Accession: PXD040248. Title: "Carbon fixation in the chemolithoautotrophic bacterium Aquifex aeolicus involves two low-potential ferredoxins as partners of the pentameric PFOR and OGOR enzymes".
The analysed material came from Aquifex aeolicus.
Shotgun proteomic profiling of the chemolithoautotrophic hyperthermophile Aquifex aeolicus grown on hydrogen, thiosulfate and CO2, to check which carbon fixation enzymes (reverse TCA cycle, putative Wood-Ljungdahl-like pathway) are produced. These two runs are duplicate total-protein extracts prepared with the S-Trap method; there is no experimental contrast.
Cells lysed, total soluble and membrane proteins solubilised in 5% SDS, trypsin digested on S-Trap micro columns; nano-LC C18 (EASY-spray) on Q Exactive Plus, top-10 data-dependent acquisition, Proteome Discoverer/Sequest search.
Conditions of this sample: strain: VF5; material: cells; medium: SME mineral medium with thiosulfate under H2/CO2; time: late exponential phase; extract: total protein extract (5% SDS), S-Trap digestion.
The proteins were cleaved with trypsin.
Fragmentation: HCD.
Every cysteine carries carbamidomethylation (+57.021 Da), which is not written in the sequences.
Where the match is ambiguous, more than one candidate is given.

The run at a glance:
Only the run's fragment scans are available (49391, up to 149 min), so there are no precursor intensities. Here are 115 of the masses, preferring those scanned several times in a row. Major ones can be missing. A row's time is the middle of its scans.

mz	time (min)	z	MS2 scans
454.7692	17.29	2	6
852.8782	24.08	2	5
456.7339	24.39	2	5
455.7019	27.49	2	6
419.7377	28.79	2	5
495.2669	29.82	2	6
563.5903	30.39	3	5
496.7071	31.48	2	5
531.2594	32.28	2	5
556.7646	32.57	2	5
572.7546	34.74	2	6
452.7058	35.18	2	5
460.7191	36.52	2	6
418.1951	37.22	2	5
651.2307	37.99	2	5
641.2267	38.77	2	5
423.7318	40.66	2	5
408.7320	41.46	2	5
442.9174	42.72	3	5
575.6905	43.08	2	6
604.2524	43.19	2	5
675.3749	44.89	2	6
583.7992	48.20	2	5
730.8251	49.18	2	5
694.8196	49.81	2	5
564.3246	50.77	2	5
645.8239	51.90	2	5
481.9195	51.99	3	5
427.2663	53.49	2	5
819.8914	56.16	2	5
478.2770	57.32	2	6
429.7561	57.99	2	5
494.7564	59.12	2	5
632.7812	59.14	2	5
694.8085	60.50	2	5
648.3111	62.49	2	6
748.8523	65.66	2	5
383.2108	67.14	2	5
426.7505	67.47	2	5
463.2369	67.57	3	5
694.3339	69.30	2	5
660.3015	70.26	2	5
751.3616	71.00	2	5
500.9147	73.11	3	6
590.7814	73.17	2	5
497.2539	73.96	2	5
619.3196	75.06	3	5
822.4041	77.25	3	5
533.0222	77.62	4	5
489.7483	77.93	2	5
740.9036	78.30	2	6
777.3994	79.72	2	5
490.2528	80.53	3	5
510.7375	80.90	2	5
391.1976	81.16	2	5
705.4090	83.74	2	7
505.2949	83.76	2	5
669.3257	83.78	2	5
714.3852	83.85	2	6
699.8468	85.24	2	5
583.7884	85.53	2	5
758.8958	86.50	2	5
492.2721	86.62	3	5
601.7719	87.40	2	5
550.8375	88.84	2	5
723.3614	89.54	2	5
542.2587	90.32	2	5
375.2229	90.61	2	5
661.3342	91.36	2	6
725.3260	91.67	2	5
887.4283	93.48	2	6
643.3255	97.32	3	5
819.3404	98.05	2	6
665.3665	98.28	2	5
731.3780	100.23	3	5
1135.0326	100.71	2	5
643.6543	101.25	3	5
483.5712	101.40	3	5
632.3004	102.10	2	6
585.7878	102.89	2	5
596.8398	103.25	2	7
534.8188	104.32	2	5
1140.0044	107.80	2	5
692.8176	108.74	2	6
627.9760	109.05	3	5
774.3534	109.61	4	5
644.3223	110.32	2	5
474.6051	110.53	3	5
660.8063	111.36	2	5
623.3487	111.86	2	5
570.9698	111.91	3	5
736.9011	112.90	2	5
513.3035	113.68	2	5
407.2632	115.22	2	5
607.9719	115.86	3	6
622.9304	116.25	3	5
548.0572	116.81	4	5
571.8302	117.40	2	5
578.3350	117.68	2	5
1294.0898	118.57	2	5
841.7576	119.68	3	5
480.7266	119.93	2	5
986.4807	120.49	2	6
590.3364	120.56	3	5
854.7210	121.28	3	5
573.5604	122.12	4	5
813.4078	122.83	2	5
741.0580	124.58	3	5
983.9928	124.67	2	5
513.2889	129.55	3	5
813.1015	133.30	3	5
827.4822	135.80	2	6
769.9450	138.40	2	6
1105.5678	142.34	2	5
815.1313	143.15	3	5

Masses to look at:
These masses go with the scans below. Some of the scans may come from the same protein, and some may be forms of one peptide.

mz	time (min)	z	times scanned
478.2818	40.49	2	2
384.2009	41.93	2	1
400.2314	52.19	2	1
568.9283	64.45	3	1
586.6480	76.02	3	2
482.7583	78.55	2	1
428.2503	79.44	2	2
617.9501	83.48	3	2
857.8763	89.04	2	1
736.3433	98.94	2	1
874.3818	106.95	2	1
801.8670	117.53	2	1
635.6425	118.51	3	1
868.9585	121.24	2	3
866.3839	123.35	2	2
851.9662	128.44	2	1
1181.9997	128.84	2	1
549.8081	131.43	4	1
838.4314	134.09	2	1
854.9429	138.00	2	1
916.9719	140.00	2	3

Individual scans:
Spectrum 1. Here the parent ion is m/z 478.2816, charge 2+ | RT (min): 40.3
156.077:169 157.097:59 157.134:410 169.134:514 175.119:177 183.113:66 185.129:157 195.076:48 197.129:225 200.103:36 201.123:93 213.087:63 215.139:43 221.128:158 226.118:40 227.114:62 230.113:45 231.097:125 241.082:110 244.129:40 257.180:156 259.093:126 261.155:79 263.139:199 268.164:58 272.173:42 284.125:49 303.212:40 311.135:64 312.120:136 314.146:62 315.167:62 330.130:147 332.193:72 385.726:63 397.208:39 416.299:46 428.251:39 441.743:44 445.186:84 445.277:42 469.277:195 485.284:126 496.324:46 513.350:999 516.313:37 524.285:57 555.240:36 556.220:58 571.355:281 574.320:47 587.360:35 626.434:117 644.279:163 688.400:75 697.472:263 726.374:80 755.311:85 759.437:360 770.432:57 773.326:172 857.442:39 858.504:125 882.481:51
Candidate: EEALPLKR - 99%
Ions assigned: 175.119 is y1+ | 231.097 is a2+ | 241.082 is b2-H2O+ | 257.180 is y4++ | 259.093 is b2+ | 303.212 is y2+ | 312.120 is b3-H2O+ | 330.130 is b3+ | 416.299 is y3+ | 469.277 is precursor-H2O++ | 496.324 is y4-NH3+ | 513.350 is y4+ | 626.434 is y5+ | 697.472 is y6+

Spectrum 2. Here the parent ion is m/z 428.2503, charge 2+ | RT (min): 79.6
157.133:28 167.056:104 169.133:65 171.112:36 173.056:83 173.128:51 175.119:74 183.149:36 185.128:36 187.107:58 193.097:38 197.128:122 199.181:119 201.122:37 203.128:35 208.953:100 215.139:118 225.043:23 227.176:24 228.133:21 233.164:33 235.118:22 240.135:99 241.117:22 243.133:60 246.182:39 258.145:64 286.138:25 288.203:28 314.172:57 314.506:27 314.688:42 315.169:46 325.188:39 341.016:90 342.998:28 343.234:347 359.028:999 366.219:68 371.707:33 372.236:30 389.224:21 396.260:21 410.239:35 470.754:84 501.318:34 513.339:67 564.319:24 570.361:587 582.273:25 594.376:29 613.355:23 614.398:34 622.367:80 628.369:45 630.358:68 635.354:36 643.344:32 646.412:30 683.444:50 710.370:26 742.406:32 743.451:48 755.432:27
Candidate: not identified

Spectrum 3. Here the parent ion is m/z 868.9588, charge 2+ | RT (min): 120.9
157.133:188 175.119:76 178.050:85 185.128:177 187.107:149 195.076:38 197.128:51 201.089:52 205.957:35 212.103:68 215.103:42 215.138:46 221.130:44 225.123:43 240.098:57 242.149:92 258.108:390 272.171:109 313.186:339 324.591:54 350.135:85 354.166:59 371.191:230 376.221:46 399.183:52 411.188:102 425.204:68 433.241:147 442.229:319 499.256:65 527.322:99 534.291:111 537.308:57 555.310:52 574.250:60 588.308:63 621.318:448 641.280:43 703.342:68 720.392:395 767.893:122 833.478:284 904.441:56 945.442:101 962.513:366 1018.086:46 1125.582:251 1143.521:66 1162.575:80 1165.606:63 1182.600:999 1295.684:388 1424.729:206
Candidate: ALQELGYEIVSTGGTAK - 99%
Ions assigned: 157.133 is a2+ | 185.128 is b2+ | 187.107 is internal VS | 240.098 is internal QE-H2O | 242.149 is internal LQ | 258.108 is internal QE | 313.186 is b3+ | 350.135 is internal GYE | 371.191 is internal LQE | 376.221 is y4+ | 425.204 is b4-NH3+ | 433.241 is y5+ | 442.229 is b4+ | 527.322 is a5+ | 534.291 is y6+ | 537.308 is b5-H2O+ | 555.310 is b5+ | 621.318 is y7+ | 720.392 is y8+ | 767.893 is y15-H2O++ | 833.478 is y9+ | 904.441 is b8+ | 962.513 is y10+ | 1125.582 is y11+ | 1182.600 is y12+ | 1295.684 is y13+ | 1424.729 is y14+

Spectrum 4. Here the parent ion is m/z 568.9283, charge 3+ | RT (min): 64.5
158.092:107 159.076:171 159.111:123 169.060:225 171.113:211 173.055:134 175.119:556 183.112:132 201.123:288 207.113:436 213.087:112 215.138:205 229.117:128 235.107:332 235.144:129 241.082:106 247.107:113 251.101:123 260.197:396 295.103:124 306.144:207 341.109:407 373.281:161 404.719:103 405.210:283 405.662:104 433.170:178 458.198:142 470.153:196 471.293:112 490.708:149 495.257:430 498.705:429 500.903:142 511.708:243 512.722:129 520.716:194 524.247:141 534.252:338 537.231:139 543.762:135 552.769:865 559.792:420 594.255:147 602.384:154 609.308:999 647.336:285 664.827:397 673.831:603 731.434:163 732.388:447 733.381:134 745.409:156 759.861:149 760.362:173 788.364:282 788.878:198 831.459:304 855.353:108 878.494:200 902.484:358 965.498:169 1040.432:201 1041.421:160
Candidate: EGGDEIDRADLETER - 99%
Ions assigned: 158.092 is y1-NH3+ | 159.076 is a2+ | 169.060 is b2-H2O+ | 173.055 is internal GD | 175.119 is y1+ | 201.123 is internal ID-CO | 229.117 is internal ID | 341.109 is b4-H2O+ | 405.210 is y3+ | 458.198 is internal DRAD | 470.153 is b5-H2O+ | 495.257 is y8++ | 520.716 is b10-H2O++ | 534.252 is y4+ | 543.762 is y9-H2O++ | 552.769 is y9++ | 609.308 is y10++ | 647.336 is y5+ | 664.827 is y11-H2O++ | 673.831 is y11++ | 759.861 is y13++ | 760.362 is y13++ isotope | 788.364 is y14++ | 855.353 is b8-NH3+ | 1040.432 is b10-H2O+ | 1041.421 is b10-NH3+

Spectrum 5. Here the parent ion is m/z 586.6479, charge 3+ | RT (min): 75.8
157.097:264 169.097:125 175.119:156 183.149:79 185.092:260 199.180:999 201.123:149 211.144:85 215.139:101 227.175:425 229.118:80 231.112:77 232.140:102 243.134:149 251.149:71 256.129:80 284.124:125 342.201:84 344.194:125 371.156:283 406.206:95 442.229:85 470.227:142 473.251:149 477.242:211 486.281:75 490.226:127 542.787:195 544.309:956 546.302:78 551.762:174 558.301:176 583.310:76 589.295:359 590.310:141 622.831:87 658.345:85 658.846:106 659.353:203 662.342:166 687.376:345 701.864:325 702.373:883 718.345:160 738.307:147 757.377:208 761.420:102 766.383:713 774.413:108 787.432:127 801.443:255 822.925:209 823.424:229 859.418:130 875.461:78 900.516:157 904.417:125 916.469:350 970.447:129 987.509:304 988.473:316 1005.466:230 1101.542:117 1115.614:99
Candidate: ILESAESQLKDPSNVK - 99%
Ions assigned: 199.180 is a2+ | 227.175 is b2+ | 544.309 is y5+ | 558.301 is y10++ | 622.831 is y11++ | 658.345 is y12++ | 658.846 is y12++ isotope | 701.864 is y13++ | 757.377 is y14-H2O++ | 766.383 is y14++ | 787.432 is y7+ | 822.925 is y15++ | 823.424 is y15++ isotope | 900.516 is y8+ | 1115.614 is y10+

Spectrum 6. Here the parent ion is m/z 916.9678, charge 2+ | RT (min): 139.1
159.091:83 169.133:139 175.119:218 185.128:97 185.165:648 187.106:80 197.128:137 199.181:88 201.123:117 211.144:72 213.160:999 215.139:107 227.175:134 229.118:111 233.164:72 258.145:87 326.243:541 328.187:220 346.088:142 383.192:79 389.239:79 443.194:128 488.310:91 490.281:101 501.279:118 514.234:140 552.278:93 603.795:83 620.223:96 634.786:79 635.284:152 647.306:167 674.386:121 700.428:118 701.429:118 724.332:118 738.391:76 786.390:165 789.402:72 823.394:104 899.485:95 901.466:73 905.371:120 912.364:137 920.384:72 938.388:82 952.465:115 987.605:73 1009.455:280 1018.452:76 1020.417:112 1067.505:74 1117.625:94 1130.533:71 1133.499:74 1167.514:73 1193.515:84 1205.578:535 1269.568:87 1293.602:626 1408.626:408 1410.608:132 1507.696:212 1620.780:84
Candidate: VILVDPEDYDWVIEK - 99%
Ions assigned: 159.091 is immonium W | 185.165 is a2+ | 199.181 is internal IL-CO | 213.160 is b2+ | 227.175 is internal IL | 258.145 is y2-H2O+ | 326.243 is b3+ | 328.187 is internal LVD | 389.239 is y3+ | 488.310 is y4+ | 620.223 is internal PEDYD | 647.306 is y10++ | 674.386 is y5+ | 1067.505 is y8+ | 1293.602 is y10+ | 1408.626 is y11+ | 1507.696 is y12+ | 1620.780 is y13+

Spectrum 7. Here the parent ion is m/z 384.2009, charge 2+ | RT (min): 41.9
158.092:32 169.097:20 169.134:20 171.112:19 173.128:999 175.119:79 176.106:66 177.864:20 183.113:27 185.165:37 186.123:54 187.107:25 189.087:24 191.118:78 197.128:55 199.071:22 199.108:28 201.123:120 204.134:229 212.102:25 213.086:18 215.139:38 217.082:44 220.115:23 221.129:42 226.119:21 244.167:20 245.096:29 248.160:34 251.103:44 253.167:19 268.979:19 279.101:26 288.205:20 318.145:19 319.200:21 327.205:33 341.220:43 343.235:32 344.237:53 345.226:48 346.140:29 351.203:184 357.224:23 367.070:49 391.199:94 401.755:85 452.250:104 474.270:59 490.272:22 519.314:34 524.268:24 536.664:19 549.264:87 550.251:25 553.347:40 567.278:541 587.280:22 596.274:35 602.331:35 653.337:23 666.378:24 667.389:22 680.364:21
Candidate: SIDTFGK - 99%
Ions assigned: 173.128 is a2+ | 183.113 is b2-H2O+ | 186.123 is y2-H2O+ | 187.107 is y2-NH3+ | 189.087 is internal DT-CO | 199.071 is internal DT-H2O | 201.123 is b2+ | 204.134 is y2+ | 217.082 is internal DT | 351.203 is y3+ | 452.250 is y4+ | 549.264 is y5-H2O+ | 550.251 is y5-NH3+ | 567.278 is y5+ | 680.364 is y6+

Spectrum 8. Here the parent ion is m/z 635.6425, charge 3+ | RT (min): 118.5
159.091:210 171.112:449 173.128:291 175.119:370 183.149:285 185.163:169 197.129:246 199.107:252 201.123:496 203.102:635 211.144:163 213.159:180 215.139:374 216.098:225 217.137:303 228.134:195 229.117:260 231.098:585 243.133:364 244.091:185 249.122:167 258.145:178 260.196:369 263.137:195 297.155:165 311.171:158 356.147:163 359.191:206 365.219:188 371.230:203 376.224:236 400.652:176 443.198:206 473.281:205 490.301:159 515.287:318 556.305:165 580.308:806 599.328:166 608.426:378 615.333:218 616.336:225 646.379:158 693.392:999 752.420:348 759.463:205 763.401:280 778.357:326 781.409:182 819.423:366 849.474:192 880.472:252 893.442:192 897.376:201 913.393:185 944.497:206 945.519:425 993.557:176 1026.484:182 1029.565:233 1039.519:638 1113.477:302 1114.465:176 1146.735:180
Candidate: AFSHTAYYDGVISQAFK - 90%
Ions assigned: 365.219 is y3+ | 443.198 is b4+ | 580.308 is y5+ | 693.392 is y6+ | 778.357 is b7+ | 849.474 is y8+ | 1113.477 is b10+

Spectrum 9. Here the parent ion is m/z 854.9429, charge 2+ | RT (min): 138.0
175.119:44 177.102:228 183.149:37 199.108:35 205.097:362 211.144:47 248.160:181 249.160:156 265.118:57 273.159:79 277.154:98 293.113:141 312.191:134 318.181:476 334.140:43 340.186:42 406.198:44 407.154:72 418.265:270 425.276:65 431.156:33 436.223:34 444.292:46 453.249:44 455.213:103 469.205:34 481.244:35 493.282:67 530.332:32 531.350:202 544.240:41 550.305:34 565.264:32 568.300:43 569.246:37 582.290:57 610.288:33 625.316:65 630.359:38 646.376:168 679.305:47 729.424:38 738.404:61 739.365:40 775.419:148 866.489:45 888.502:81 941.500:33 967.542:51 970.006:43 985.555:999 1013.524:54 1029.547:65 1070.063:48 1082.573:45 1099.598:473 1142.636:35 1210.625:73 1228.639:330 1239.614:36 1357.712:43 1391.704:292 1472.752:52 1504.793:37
Candidate: GFLYENPLEDIGITK - 99%
Ions assigned: 177.102 is a2+ | 183.149 is internal PL-CO | 205.097 is b2+ | 211.144 is internal PL | 248.160 is y2+ | 249.160 is internal LY-CO | 265.118 is internal YE-CO | 277.154 is internal LY | 293.113 is internal YE | 318.181 is b3+ | 340.186 is internal PLE | 406.198 is internal LYE | 407.154 is internal YEN | 418.265 is y4+ | 453.249 is a4+ | 455.213 is internal PLED | 481.244 is b4+ | 493.282 is y9++ | 531.350 is y5+ | 550.305 is y10++ | 568.300 is internal PLEDI | 582.290 is a5+ | 610.288 is b5+ | 625.316 is internal PLEDIG | 646.376 is y6+ | 775.419 is y7+ | 888.502 is y8+ | 967.542 is y9-H2O+ | 985.555 is y9+ | 1082.573 is y10-NH3+ | 1099.598 is y10+ | 1210.625 is y11-H2O+ | 1228.639 is y11+ | 1391.704 is y12+ | 1504.793 is y13+
Looks chimeric with: TPLIISGPAQIDSQIYHVADAVVR (3+, m/z 855.13): 175.119 is y1+ | 199.108 is b2+ | 312.191 is b3+ | 425.276 is b4+ | 444.292 is y4+ | 630.359 is y6+ | 729.424 is y7+ | 866.489 is y8+ | 1029.547 is y9+ | 1142.636 is y10+ | 1357.712 is y12+ | 1472.752 is y13+

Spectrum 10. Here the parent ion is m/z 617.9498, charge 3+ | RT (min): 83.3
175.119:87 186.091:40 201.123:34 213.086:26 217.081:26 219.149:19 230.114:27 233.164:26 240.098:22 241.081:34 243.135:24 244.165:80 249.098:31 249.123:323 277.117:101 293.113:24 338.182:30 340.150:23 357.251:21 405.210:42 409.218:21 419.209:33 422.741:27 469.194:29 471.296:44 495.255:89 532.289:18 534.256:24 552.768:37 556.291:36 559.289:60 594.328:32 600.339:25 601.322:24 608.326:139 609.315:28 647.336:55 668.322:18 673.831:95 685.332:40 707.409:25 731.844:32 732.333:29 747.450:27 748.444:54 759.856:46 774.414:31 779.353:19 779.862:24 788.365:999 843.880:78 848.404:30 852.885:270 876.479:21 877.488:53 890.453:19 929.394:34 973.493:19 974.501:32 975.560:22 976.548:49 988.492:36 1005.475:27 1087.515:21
Compared with scan 4, this peptide measures about 147.06 Da heavier. Recurring here: that scan's y4+, y5+, y8++, y9++, y10++, y11++, y13++ and y14++.
Candidate: FEGGDEIDRADLETER - 99%
Ions assigned: 175.119 is y1+ | 243.135 is internal EI | 249.123 is a2+ | 277.117 is b2+ | 405.210 is y3+ | 495.255 is y8++ | 534.256 is y4+ | 552.768 is y9++ | 609.315 is y10++ | 647.336 is y5+ | 673.831 is y11++ | 759.856 is y13++ | 788.365 is y14++ | 843.880 is y15-H2O++ | 852.885 is y15++

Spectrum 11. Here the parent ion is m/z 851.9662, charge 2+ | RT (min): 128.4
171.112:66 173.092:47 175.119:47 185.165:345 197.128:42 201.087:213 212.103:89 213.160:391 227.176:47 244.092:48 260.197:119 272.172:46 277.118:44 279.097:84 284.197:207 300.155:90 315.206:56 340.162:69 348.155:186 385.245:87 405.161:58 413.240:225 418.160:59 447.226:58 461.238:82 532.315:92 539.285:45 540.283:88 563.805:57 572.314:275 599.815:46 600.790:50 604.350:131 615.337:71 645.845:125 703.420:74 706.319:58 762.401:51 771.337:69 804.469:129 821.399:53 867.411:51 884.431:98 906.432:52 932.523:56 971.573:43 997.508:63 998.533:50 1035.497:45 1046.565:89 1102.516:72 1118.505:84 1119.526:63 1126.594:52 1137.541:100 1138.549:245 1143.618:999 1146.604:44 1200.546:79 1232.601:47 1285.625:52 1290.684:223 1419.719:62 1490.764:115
Candidate: LVAEFPNQTVCAIIK - 99%
Ions assigned: 171.112 is internal VA | 173.092 is internal AE-CO | 185.165 is a2+ | 201.087 is internal AE | 212.103 is internal PN | 213.160 is b2+ | 227.176 is internal II | 260.197 is y2+ | 277.118 is internal EF | 284.197 is b3+ | 300.155 is internal VAE | 340.162 is internal PNQ | 348.155 is internal AEF | 385.245 is a4+ | 413.240 is b4+ | 447.226 is internal VAEF | 563.805 is y10-NH3++ | 572.314 is y10++ | 604.350 is y5+ | 645.845 is y11++ | 703.420 is y6+ | 804.469 is y7+ | 932.523 is y8+ | 1046.565 is y9+ | 1126.594 is y10-NH3+ | 1143.618 is y10+ | 1290.684 is y11+ | 1419.719 is y12+ | 1490.764 is y13+

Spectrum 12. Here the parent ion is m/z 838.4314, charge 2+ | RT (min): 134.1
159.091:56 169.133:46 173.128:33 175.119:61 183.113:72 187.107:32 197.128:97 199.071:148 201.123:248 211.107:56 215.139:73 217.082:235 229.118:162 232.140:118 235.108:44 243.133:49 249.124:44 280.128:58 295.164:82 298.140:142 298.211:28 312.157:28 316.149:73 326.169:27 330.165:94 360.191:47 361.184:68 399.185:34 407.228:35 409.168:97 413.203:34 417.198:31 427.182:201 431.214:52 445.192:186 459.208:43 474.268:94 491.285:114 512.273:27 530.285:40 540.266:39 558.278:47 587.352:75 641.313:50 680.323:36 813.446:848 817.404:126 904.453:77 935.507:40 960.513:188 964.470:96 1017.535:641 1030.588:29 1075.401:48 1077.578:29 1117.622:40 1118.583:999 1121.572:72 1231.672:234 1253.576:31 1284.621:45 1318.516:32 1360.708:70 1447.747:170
Candidate: EVSEITGFPEILEGR - 99%
Ions assigned: 175.119 is y1+ | 187.107 is internal VS | 197.128 is internal IT-H2O | 199.071 is internal SE-H2O | 201.123 is a2+ | 211.107 is b2-H2O+ | 215.139 is internal IT | 217.082 is internal SE | 229.118 is b2+ | 232.140 is y2+ | 243.133 is internal EI | 298.140 is b3-H2O+ | 312.157 is internal SEI-H2O | 316.149 is b3+ | 330.165 is internal SEI | 361.184 is y3+ | 407.228 is y7++ | 417.198 is a4+ | 427.182 is b4-H2O+ | 431.214 is internal SEIT | 445.192 is b4+ | 474.268 is y4+ | 530.285 is a5+ | 540.266 is b5-H2O+ | 558.278 is b5+ | 587.352 is y5+ | 641.313 is b6-H2O+ | 813.446 is y7+ | 960.513 is y8+ | 1017.535 is y9+ | 1118.583 is y10+ | 1231.672 is y11+ | 1360.708 is y12+ | 1447.747 is y13+

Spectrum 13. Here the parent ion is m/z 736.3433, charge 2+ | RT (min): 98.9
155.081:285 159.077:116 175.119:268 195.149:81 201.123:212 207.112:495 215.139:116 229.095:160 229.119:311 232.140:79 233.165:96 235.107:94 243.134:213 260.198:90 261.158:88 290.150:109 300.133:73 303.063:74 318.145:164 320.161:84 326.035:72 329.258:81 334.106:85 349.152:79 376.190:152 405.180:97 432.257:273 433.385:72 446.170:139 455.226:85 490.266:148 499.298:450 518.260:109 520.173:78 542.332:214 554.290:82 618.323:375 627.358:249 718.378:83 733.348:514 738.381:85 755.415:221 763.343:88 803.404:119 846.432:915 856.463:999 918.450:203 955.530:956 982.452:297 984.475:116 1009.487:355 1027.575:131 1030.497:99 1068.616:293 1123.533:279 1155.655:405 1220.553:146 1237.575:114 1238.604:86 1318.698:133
Candidate: SFNNYLDADSAVR - 99%
Ions assigned: 175.119 is y1+ | 207.112 is a2+ | 235.107 is b2+ | 349.152 is b3+ | 432.257 is y4+ | 446.170 is b4-NH3+ | 618.323 is y6+ | 733.348 is y7+ | 846.432 is y8+ | 1009.487 is y9+ | 1123.533 is y10+ | 1220.553 is y11-NH3+ | 1237.575 is y11+

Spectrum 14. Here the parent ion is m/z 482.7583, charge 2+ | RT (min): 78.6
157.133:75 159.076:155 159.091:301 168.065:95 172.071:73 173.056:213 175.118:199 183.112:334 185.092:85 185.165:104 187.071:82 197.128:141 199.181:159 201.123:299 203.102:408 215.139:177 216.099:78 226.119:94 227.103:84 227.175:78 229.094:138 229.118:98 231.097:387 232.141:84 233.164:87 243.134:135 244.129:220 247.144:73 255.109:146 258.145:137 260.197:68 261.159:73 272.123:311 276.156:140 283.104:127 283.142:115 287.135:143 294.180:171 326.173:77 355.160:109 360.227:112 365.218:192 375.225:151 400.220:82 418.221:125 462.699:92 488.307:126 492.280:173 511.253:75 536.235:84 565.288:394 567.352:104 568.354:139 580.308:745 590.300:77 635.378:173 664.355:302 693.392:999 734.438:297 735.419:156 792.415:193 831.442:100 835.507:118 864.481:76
Relative to scan 8, this peptide measures about 940.40 Da lighter. Shared peaks include scan 8's y3+, y5+ and y6+.
Candidate: DGVISQAFK - 99%
Ions assigned: 173.056 is b2+ | 244.129 is a3+ | 247.144 is y4++ | 272.123 is b3+ | 287.135 is internal SQA | 294.180 is y2+ | 365.218 is y3+ | 400.220 is internal ISQA | 580.308 is y5+ | 693.392 is y6+

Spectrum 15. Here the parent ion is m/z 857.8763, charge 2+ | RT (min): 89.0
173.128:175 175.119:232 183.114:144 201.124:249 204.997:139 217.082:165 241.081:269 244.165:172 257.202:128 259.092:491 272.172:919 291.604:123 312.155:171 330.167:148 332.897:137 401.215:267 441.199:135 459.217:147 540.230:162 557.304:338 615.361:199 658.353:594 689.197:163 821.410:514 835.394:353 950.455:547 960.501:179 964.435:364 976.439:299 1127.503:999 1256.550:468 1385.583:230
Candidate: unassigned

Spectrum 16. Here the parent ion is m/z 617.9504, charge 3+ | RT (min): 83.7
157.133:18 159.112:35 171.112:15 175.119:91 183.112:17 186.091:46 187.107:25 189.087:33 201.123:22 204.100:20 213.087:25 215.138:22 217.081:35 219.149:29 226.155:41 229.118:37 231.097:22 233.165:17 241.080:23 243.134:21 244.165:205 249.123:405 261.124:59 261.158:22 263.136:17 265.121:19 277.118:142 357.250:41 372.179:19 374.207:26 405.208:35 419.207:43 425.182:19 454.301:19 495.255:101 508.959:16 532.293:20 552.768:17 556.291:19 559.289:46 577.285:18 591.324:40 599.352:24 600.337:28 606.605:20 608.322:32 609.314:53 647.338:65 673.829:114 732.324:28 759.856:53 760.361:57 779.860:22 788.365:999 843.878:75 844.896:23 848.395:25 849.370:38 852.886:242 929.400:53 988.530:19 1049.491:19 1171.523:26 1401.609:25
The same precursor as scan 10 and at about the same time. The peaks in common include scan 10's y5+, y8++, y9++, y10++, y11++, y13++, y14++ and y15++.
Candidate: FEGGDEIDRADLETER - 99%
Ions assigned: 175.119 is y1+ | 201.123 is internal ID-CO | 213.087 is internal ET-H2O | 215.138 is internal EI-CO | 229.118 is internal ID | 231.097 is internal ET | 243.134 is internal EI | 249.123 is a2+ | 277.118 is b2+ | 405.208 is y3+ | 495.255 is y8++ | 552.768 is y9++ | 609.314 is y10++ | 647.338 is y5+ | 673.829 is y11++ | 759.856 is y13++ | 760.361 is y13++ isotope | 779.860 is y14-NH3++ | 788.365 is y14++ | 843.878 is y15-H2O++ | 852.886 is y15++

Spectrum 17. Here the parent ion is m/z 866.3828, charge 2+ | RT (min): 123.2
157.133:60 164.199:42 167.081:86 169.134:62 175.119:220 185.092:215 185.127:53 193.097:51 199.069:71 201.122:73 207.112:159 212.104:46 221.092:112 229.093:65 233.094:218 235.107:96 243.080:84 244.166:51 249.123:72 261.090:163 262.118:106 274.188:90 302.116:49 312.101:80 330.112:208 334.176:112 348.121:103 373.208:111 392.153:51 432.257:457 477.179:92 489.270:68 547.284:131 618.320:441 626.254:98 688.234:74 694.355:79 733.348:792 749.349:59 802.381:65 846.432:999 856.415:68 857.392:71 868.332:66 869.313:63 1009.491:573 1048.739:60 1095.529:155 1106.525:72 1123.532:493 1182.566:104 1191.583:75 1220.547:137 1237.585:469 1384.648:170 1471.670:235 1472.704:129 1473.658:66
Relative to scan 13, the neutral mass is about 260.08 Da heavier. The peaks in common include scan 13's y1+, y4+, y6+, y7+, y8+, y9+, y10+ and y11+.
Candidate: EMSFNNYLDADSAVR - 99%
Ions assigned: 175.119 is y1+ | 207.112 is internal SF-CO | 229.093 is internal NN | 233.094 is a2+ | 235.107 is internal SF | 243.080 is b2-H2O+ | 261.090 is b2+ | 262.118 is internal FN | 274.188 is y2+ | 330.112 is b3-H2O+ | 348.121 is b3+ | 432.257 is y4+ | 477.179 is b4-H2O+ | 547.284 is y5+ | 618.320 is y6+ | 733.348 is y7+ | 846.432 is y8+ | 857.392 is precursor-H2O++ | 868.332 is b7-H2O+ | 869.313 is b7-NH3+ | 1009.491 is y9+ | 1106.525 is y10-NH3+ | 1123.532 is y10+ | 1220.547 is y11-NH3+ | 1237.585 is y11+ | 1384.648 is y12+ | 1471.670 is y13+

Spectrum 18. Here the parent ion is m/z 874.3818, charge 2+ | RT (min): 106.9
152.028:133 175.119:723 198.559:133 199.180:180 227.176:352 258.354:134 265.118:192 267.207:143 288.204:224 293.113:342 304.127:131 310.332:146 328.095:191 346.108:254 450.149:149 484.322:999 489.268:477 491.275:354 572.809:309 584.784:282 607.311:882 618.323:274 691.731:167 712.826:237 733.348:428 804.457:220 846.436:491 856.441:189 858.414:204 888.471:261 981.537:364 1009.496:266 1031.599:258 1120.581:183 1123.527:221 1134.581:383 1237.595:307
Relative to scan 17, this peptide measures about 16.00 Da heavier. The peaks in common include scan 17's y1+, y6+, y7+, y8+, y9+, y10+ and y11+.
Candidate: EM(ox)SFNNYLDADSAVR - 99%
Ions assigned: 175.119 is y1+ | 346.108 is b3-H2O+ | 618.323 is y6+ | 733.348 is y7+ | 846.436 is y8+ | 1009.496 is y9+ | 1123.527 is y10+ | 1237.595 is y11+

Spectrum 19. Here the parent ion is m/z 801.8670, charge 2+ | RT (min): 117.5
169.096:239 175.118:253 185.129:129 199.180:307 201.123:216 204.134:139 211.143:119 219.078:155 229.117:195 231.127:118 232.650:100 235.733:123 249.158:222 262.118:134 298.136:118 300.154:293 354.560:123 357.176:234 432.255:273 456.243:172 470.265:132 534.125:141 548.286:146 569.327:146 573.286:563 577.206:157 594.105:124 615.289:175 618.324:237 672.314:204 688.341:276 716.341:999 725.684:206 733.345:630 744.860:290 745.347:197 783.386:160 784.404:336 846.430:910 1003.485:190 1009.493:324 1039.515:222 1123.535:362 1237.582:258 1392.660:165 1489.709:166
Against scan 17, the neutral mass is about 129.03 Da lighter. Shared peaks include that scan's y1+, y4+, y6+, y7+, y8+, y9+, y10+ and y11+.
Candidate: MSFNNYLDADSAVR - 99%
Ions assigned: 175.118 is y1+ | 219.078 is b2+ | 300.154 is internal LDA | 432.255 is y4+ | 577.206 is b5-NH3+ | 618.324 is y6+ | 733.345 is y7+ | 846.430 is y8+ | 1009.493 is y9+ | 1123.535 is y10+ | 1237.582 is y11+

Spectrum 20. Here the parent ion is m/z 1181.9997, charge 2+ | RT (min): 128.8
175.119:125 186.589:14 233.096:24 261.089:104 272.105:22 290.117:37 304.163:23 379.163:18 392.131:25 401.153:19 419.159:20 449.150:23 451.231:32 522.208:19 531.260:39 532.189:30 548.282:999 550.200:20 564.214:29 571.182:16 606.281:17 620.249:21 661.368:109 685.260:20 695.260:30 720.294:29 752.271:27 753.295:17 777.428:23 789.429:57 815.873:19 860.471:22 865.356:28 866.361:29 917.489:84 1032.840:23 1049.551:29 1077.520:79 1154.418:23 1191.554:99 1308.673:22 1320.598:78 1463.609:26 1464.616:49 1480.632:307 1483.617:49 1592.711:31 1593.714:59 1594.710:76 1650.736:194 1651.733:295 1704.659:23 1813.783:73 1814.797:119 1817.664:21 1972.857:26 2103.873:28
Candidate: MEMGTYGICENCGAQIPFER - 99%
Ions assigned: 175.119 is y1+ | 233.096 is a2+ | 261.089 is b2+ | 272.105 is internal MGT-H2O | 290.117 is internal MGT | 304.163 is y2+ | 379.163 is internal GTYG | 392.131 is b3+ | 419.159 is internal EMGT | 449.150 is b4+ | 451.231 is y3+ | 522.208 is a5+ | 531.260 is y4-NH3+ | 532.189 is b5-H2O+ | 548.282 is y4+ | 550.200 is b5+ | 661.368 is y5+ | 695.260 is b6-H2O+ | 752.271 is b7-H2O+ | 789.429 is y6+ | 860.471 is y7+ | 865.356 is b8-H2O+ | 866.361 is b8-H2O+ isotope | 917.489 is y8+ | 1077.520 is y9+ | 1154.418 is b10-H2O+ | 1191.554 is y10+ | 1320.598 is y11+ | 1463.609 is y12-NH3+ | 1480.632 is y12+ | 1593.714 is y13+ | 1594.710 is y13+ isotope | 1650.736 is y14+ | 1651.733 is y14+ isotope | 1813.783 is y15+ | 1814.797 is y15+ isotope

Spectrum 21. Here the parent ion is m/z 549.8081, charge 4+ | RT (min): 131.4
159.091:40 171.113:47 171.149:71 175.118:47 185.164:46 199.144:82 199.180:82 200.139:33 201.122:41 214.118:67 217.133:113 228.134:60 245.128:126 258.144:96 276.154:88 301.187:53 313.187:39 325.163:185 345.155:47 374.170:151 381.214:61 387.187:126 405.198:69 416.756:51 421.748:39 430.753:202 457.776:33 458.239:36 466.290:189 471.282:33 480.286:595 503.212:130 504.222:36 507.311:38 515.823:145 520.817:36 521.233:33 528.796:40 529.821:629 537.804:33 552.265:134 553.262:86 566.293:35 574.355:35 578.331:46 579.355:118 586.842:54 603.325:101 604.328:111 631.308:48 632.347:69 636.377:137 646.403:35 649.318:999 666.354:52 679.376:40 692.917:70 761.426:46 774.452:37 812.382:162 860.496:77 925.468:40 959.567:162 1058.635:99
Candidate: HGIKPIDVVVVNLYPFEEK - 99%
Ions assigned: 171.113 is internal GI | 171.149 is internal VV-CO | 199.144 is internal VV | 200.139 is internal NL-CO | 214.118 is internal VN | 217.133 is internal PF-CO | 228.134 is internal NL | 245.128 is internal PF | 258.144 is y2-H2O+ | 276.154 is y2+ | 313.187 is internal VVN | 325.163 is y5++ | 374.170 is internal PFE | 387.187 is y3-H2O+ | 405.198 is y3+ | 421.748 is b8-H2O++ | 430.753 is b8++ | 471.282 is b9-H2O++ | 480.286 is b9++ | 503.212 is internal PFEE | 520.817 is b10-H2O++ | 529.821 is b10++ | 552.265 is y4+ | 579.355 is b11++ | 631.308 is y5-H2O+ | 636.377 is b12++ | 646.403 is b6+ | 649.318 is y5+ | 692.917 is b13++ | 761.426 is b7+ | 774.452 is b14++ | 812.382 is y6+ | 860.496 is b8+ | 925.468 is y7+ | 959.567 is b9+ | 1058.635 is b10+

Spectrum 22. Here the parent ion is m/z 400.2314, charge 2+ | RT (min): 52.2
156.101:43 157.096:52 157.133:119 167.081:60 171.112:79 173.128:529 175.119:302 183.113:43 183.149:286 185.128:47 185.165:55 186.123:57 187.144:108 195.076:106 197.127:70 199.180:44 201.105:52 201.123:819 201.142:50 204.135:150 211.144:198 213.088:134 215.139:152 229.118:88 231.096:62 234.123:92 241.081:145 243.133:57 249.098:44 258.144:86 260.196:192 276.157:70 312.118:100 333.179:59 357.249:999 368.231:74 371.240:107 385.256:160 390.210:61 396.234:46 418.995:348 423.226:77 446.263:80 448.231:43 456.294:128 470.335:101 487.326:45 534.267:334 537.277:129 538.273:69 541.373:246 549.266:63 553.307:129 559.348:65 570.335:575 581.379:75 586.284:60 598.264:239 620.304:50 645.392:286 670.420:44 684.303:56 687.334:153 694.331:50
Against scan 1, the neutral mass is about 156.10 Da lighter. Moved by the same mass: scan 1's y3+ to 260.196 (y2+ here), y4+ to 357.249 (y3+ here), y5+ to 470.335 (y4+ here), y6+ to 541.373 (y5+ here).
Candidate: EEALPLK - 98%
Ions assigned: 231.096 is a2+ | 241.081 is b2-H2O+ | 260.196 is y2+ | 312.118 is b3-H2O+ | 357.249 is y3+ | 470.335 is y4+ | 541.373 is y5+ | 670.420 is y6+

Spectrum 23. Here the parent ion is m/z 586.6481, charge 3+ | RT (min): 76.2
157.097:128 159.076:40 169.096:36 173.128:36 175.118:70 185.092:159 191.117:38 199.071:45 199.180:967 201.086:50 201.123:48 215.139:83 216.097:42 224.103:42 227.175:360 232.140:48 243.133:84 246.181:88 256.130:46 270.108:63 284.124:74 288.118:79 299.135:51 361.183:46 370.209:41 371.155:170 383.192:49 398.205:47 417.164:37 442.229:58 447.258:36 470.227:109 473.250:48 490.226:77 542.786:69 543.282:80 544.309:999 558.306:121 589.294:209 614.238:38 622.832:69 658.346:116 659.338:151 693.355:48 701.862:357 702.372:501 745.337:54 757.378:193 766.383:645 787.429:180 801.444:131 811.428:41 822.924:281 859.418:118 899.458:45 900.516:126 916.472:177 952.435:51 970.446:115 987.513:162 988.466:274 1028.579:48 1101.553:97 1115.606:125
Same precursor as scan 5 and at about the same time. Recurring here: that scan's y8+, y10+, y10++, y11++, y12++, y13++, y14++ and y15++.
Candidate: ILESAESQLKDPSNVK - 99%
Ions assigned: 157.097 is internal PS-CO | 159.076 is internal SA | 185.092 is internal PS | 199.180 is a2+ | 201.086 is internal AE | 215.139 is internal LE-CO | 216.097 is internal SQ | 227.175 is b2+ | 243.133 is internal LE | 246.181 is y2+ | 270.108 is internal ESA-H2O | 288.118 is internal ESA | 299.135 is internal PSN | 398.205 is internal PSNV | 417.164 is internal ESAE | 447.258 is y4+ | 544.309 is y5+ | 558.306 is y10++ | 622.832 is y11++ | 658.346 is y12++ | 659.338 is y6+ | 693.355 is y13-NH3++ | 701.862 is y13++ | 757.378 is y14-H2O++ | 766.383 is y14++ | 787.429 is y7+ | 822.924 is y15++ | 900.516 is y8+ | 1028.579 is y9+ | 1115.606 is y10+

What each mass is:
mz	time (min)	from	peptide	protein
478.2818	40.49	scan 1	EEALPLKR	purH
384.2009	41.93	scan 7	SIDTFGK	purH
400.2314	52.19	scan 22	EEALPLK	purH
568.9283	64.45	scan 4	EGGDEIDRADLETER	dksA
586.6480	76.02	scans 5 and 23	ILESAESQLKDPSNVK	dksA
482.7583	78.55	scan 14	DGVISQAFK	purH
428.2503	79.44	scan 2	unlabelled	-
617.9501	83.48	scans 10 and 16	FEGGDEIDRADLETER	dksA
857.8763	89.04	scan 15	unlabelled	-
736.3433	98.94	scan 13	SFNNYLDADSAVR	purH
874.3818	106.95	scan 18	EM(ox)SFNNYLDADSAVR	purH
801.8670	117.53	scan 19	MSFNNYLDADSAVR	purH
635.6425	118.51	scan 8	AFSHTAYYDGVISQAFK	purH
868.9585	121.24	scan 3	ALQELGYEIVSTGGTAK	purH
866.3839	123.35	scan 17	EMSFNNYLDADSAVR	purH
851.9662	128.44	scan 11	LVAEFPNQTVCAIIK	purH
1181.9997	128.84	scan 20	MEMGTYGICENCGAQIPFER	dksA
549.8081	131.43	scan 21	HGIKPIDVVVVNLYPFEEK	purH
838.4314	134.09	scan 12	EVSEITGFPEILEGR	purH
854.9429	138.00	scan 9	GFLYENPLEDIGITK	purH
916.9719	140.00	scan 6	VILVDPEDYDWVIEK	purH

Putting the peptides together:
- Scans 1, 3, 6, 7, 8, 9, 11, 12, 13, 14, 17, 18, 19, 21 and 22: 14 peptides of Bifunctional purine biosynthesis protein PurH (purH, O67775). These scans cover residues 19-35, 46-60, 88-106, 139-153, 171-187, 191-205, 219-233 and 241-270 of its 506 residues.
- Scans 4, 5, 10, 16, 20 and 23: 4 peptides of RNA polymerase-binding transcription factor DksA (dksA, O67865). These scans cover residues 23-54 and 78-97 of its 120 residues.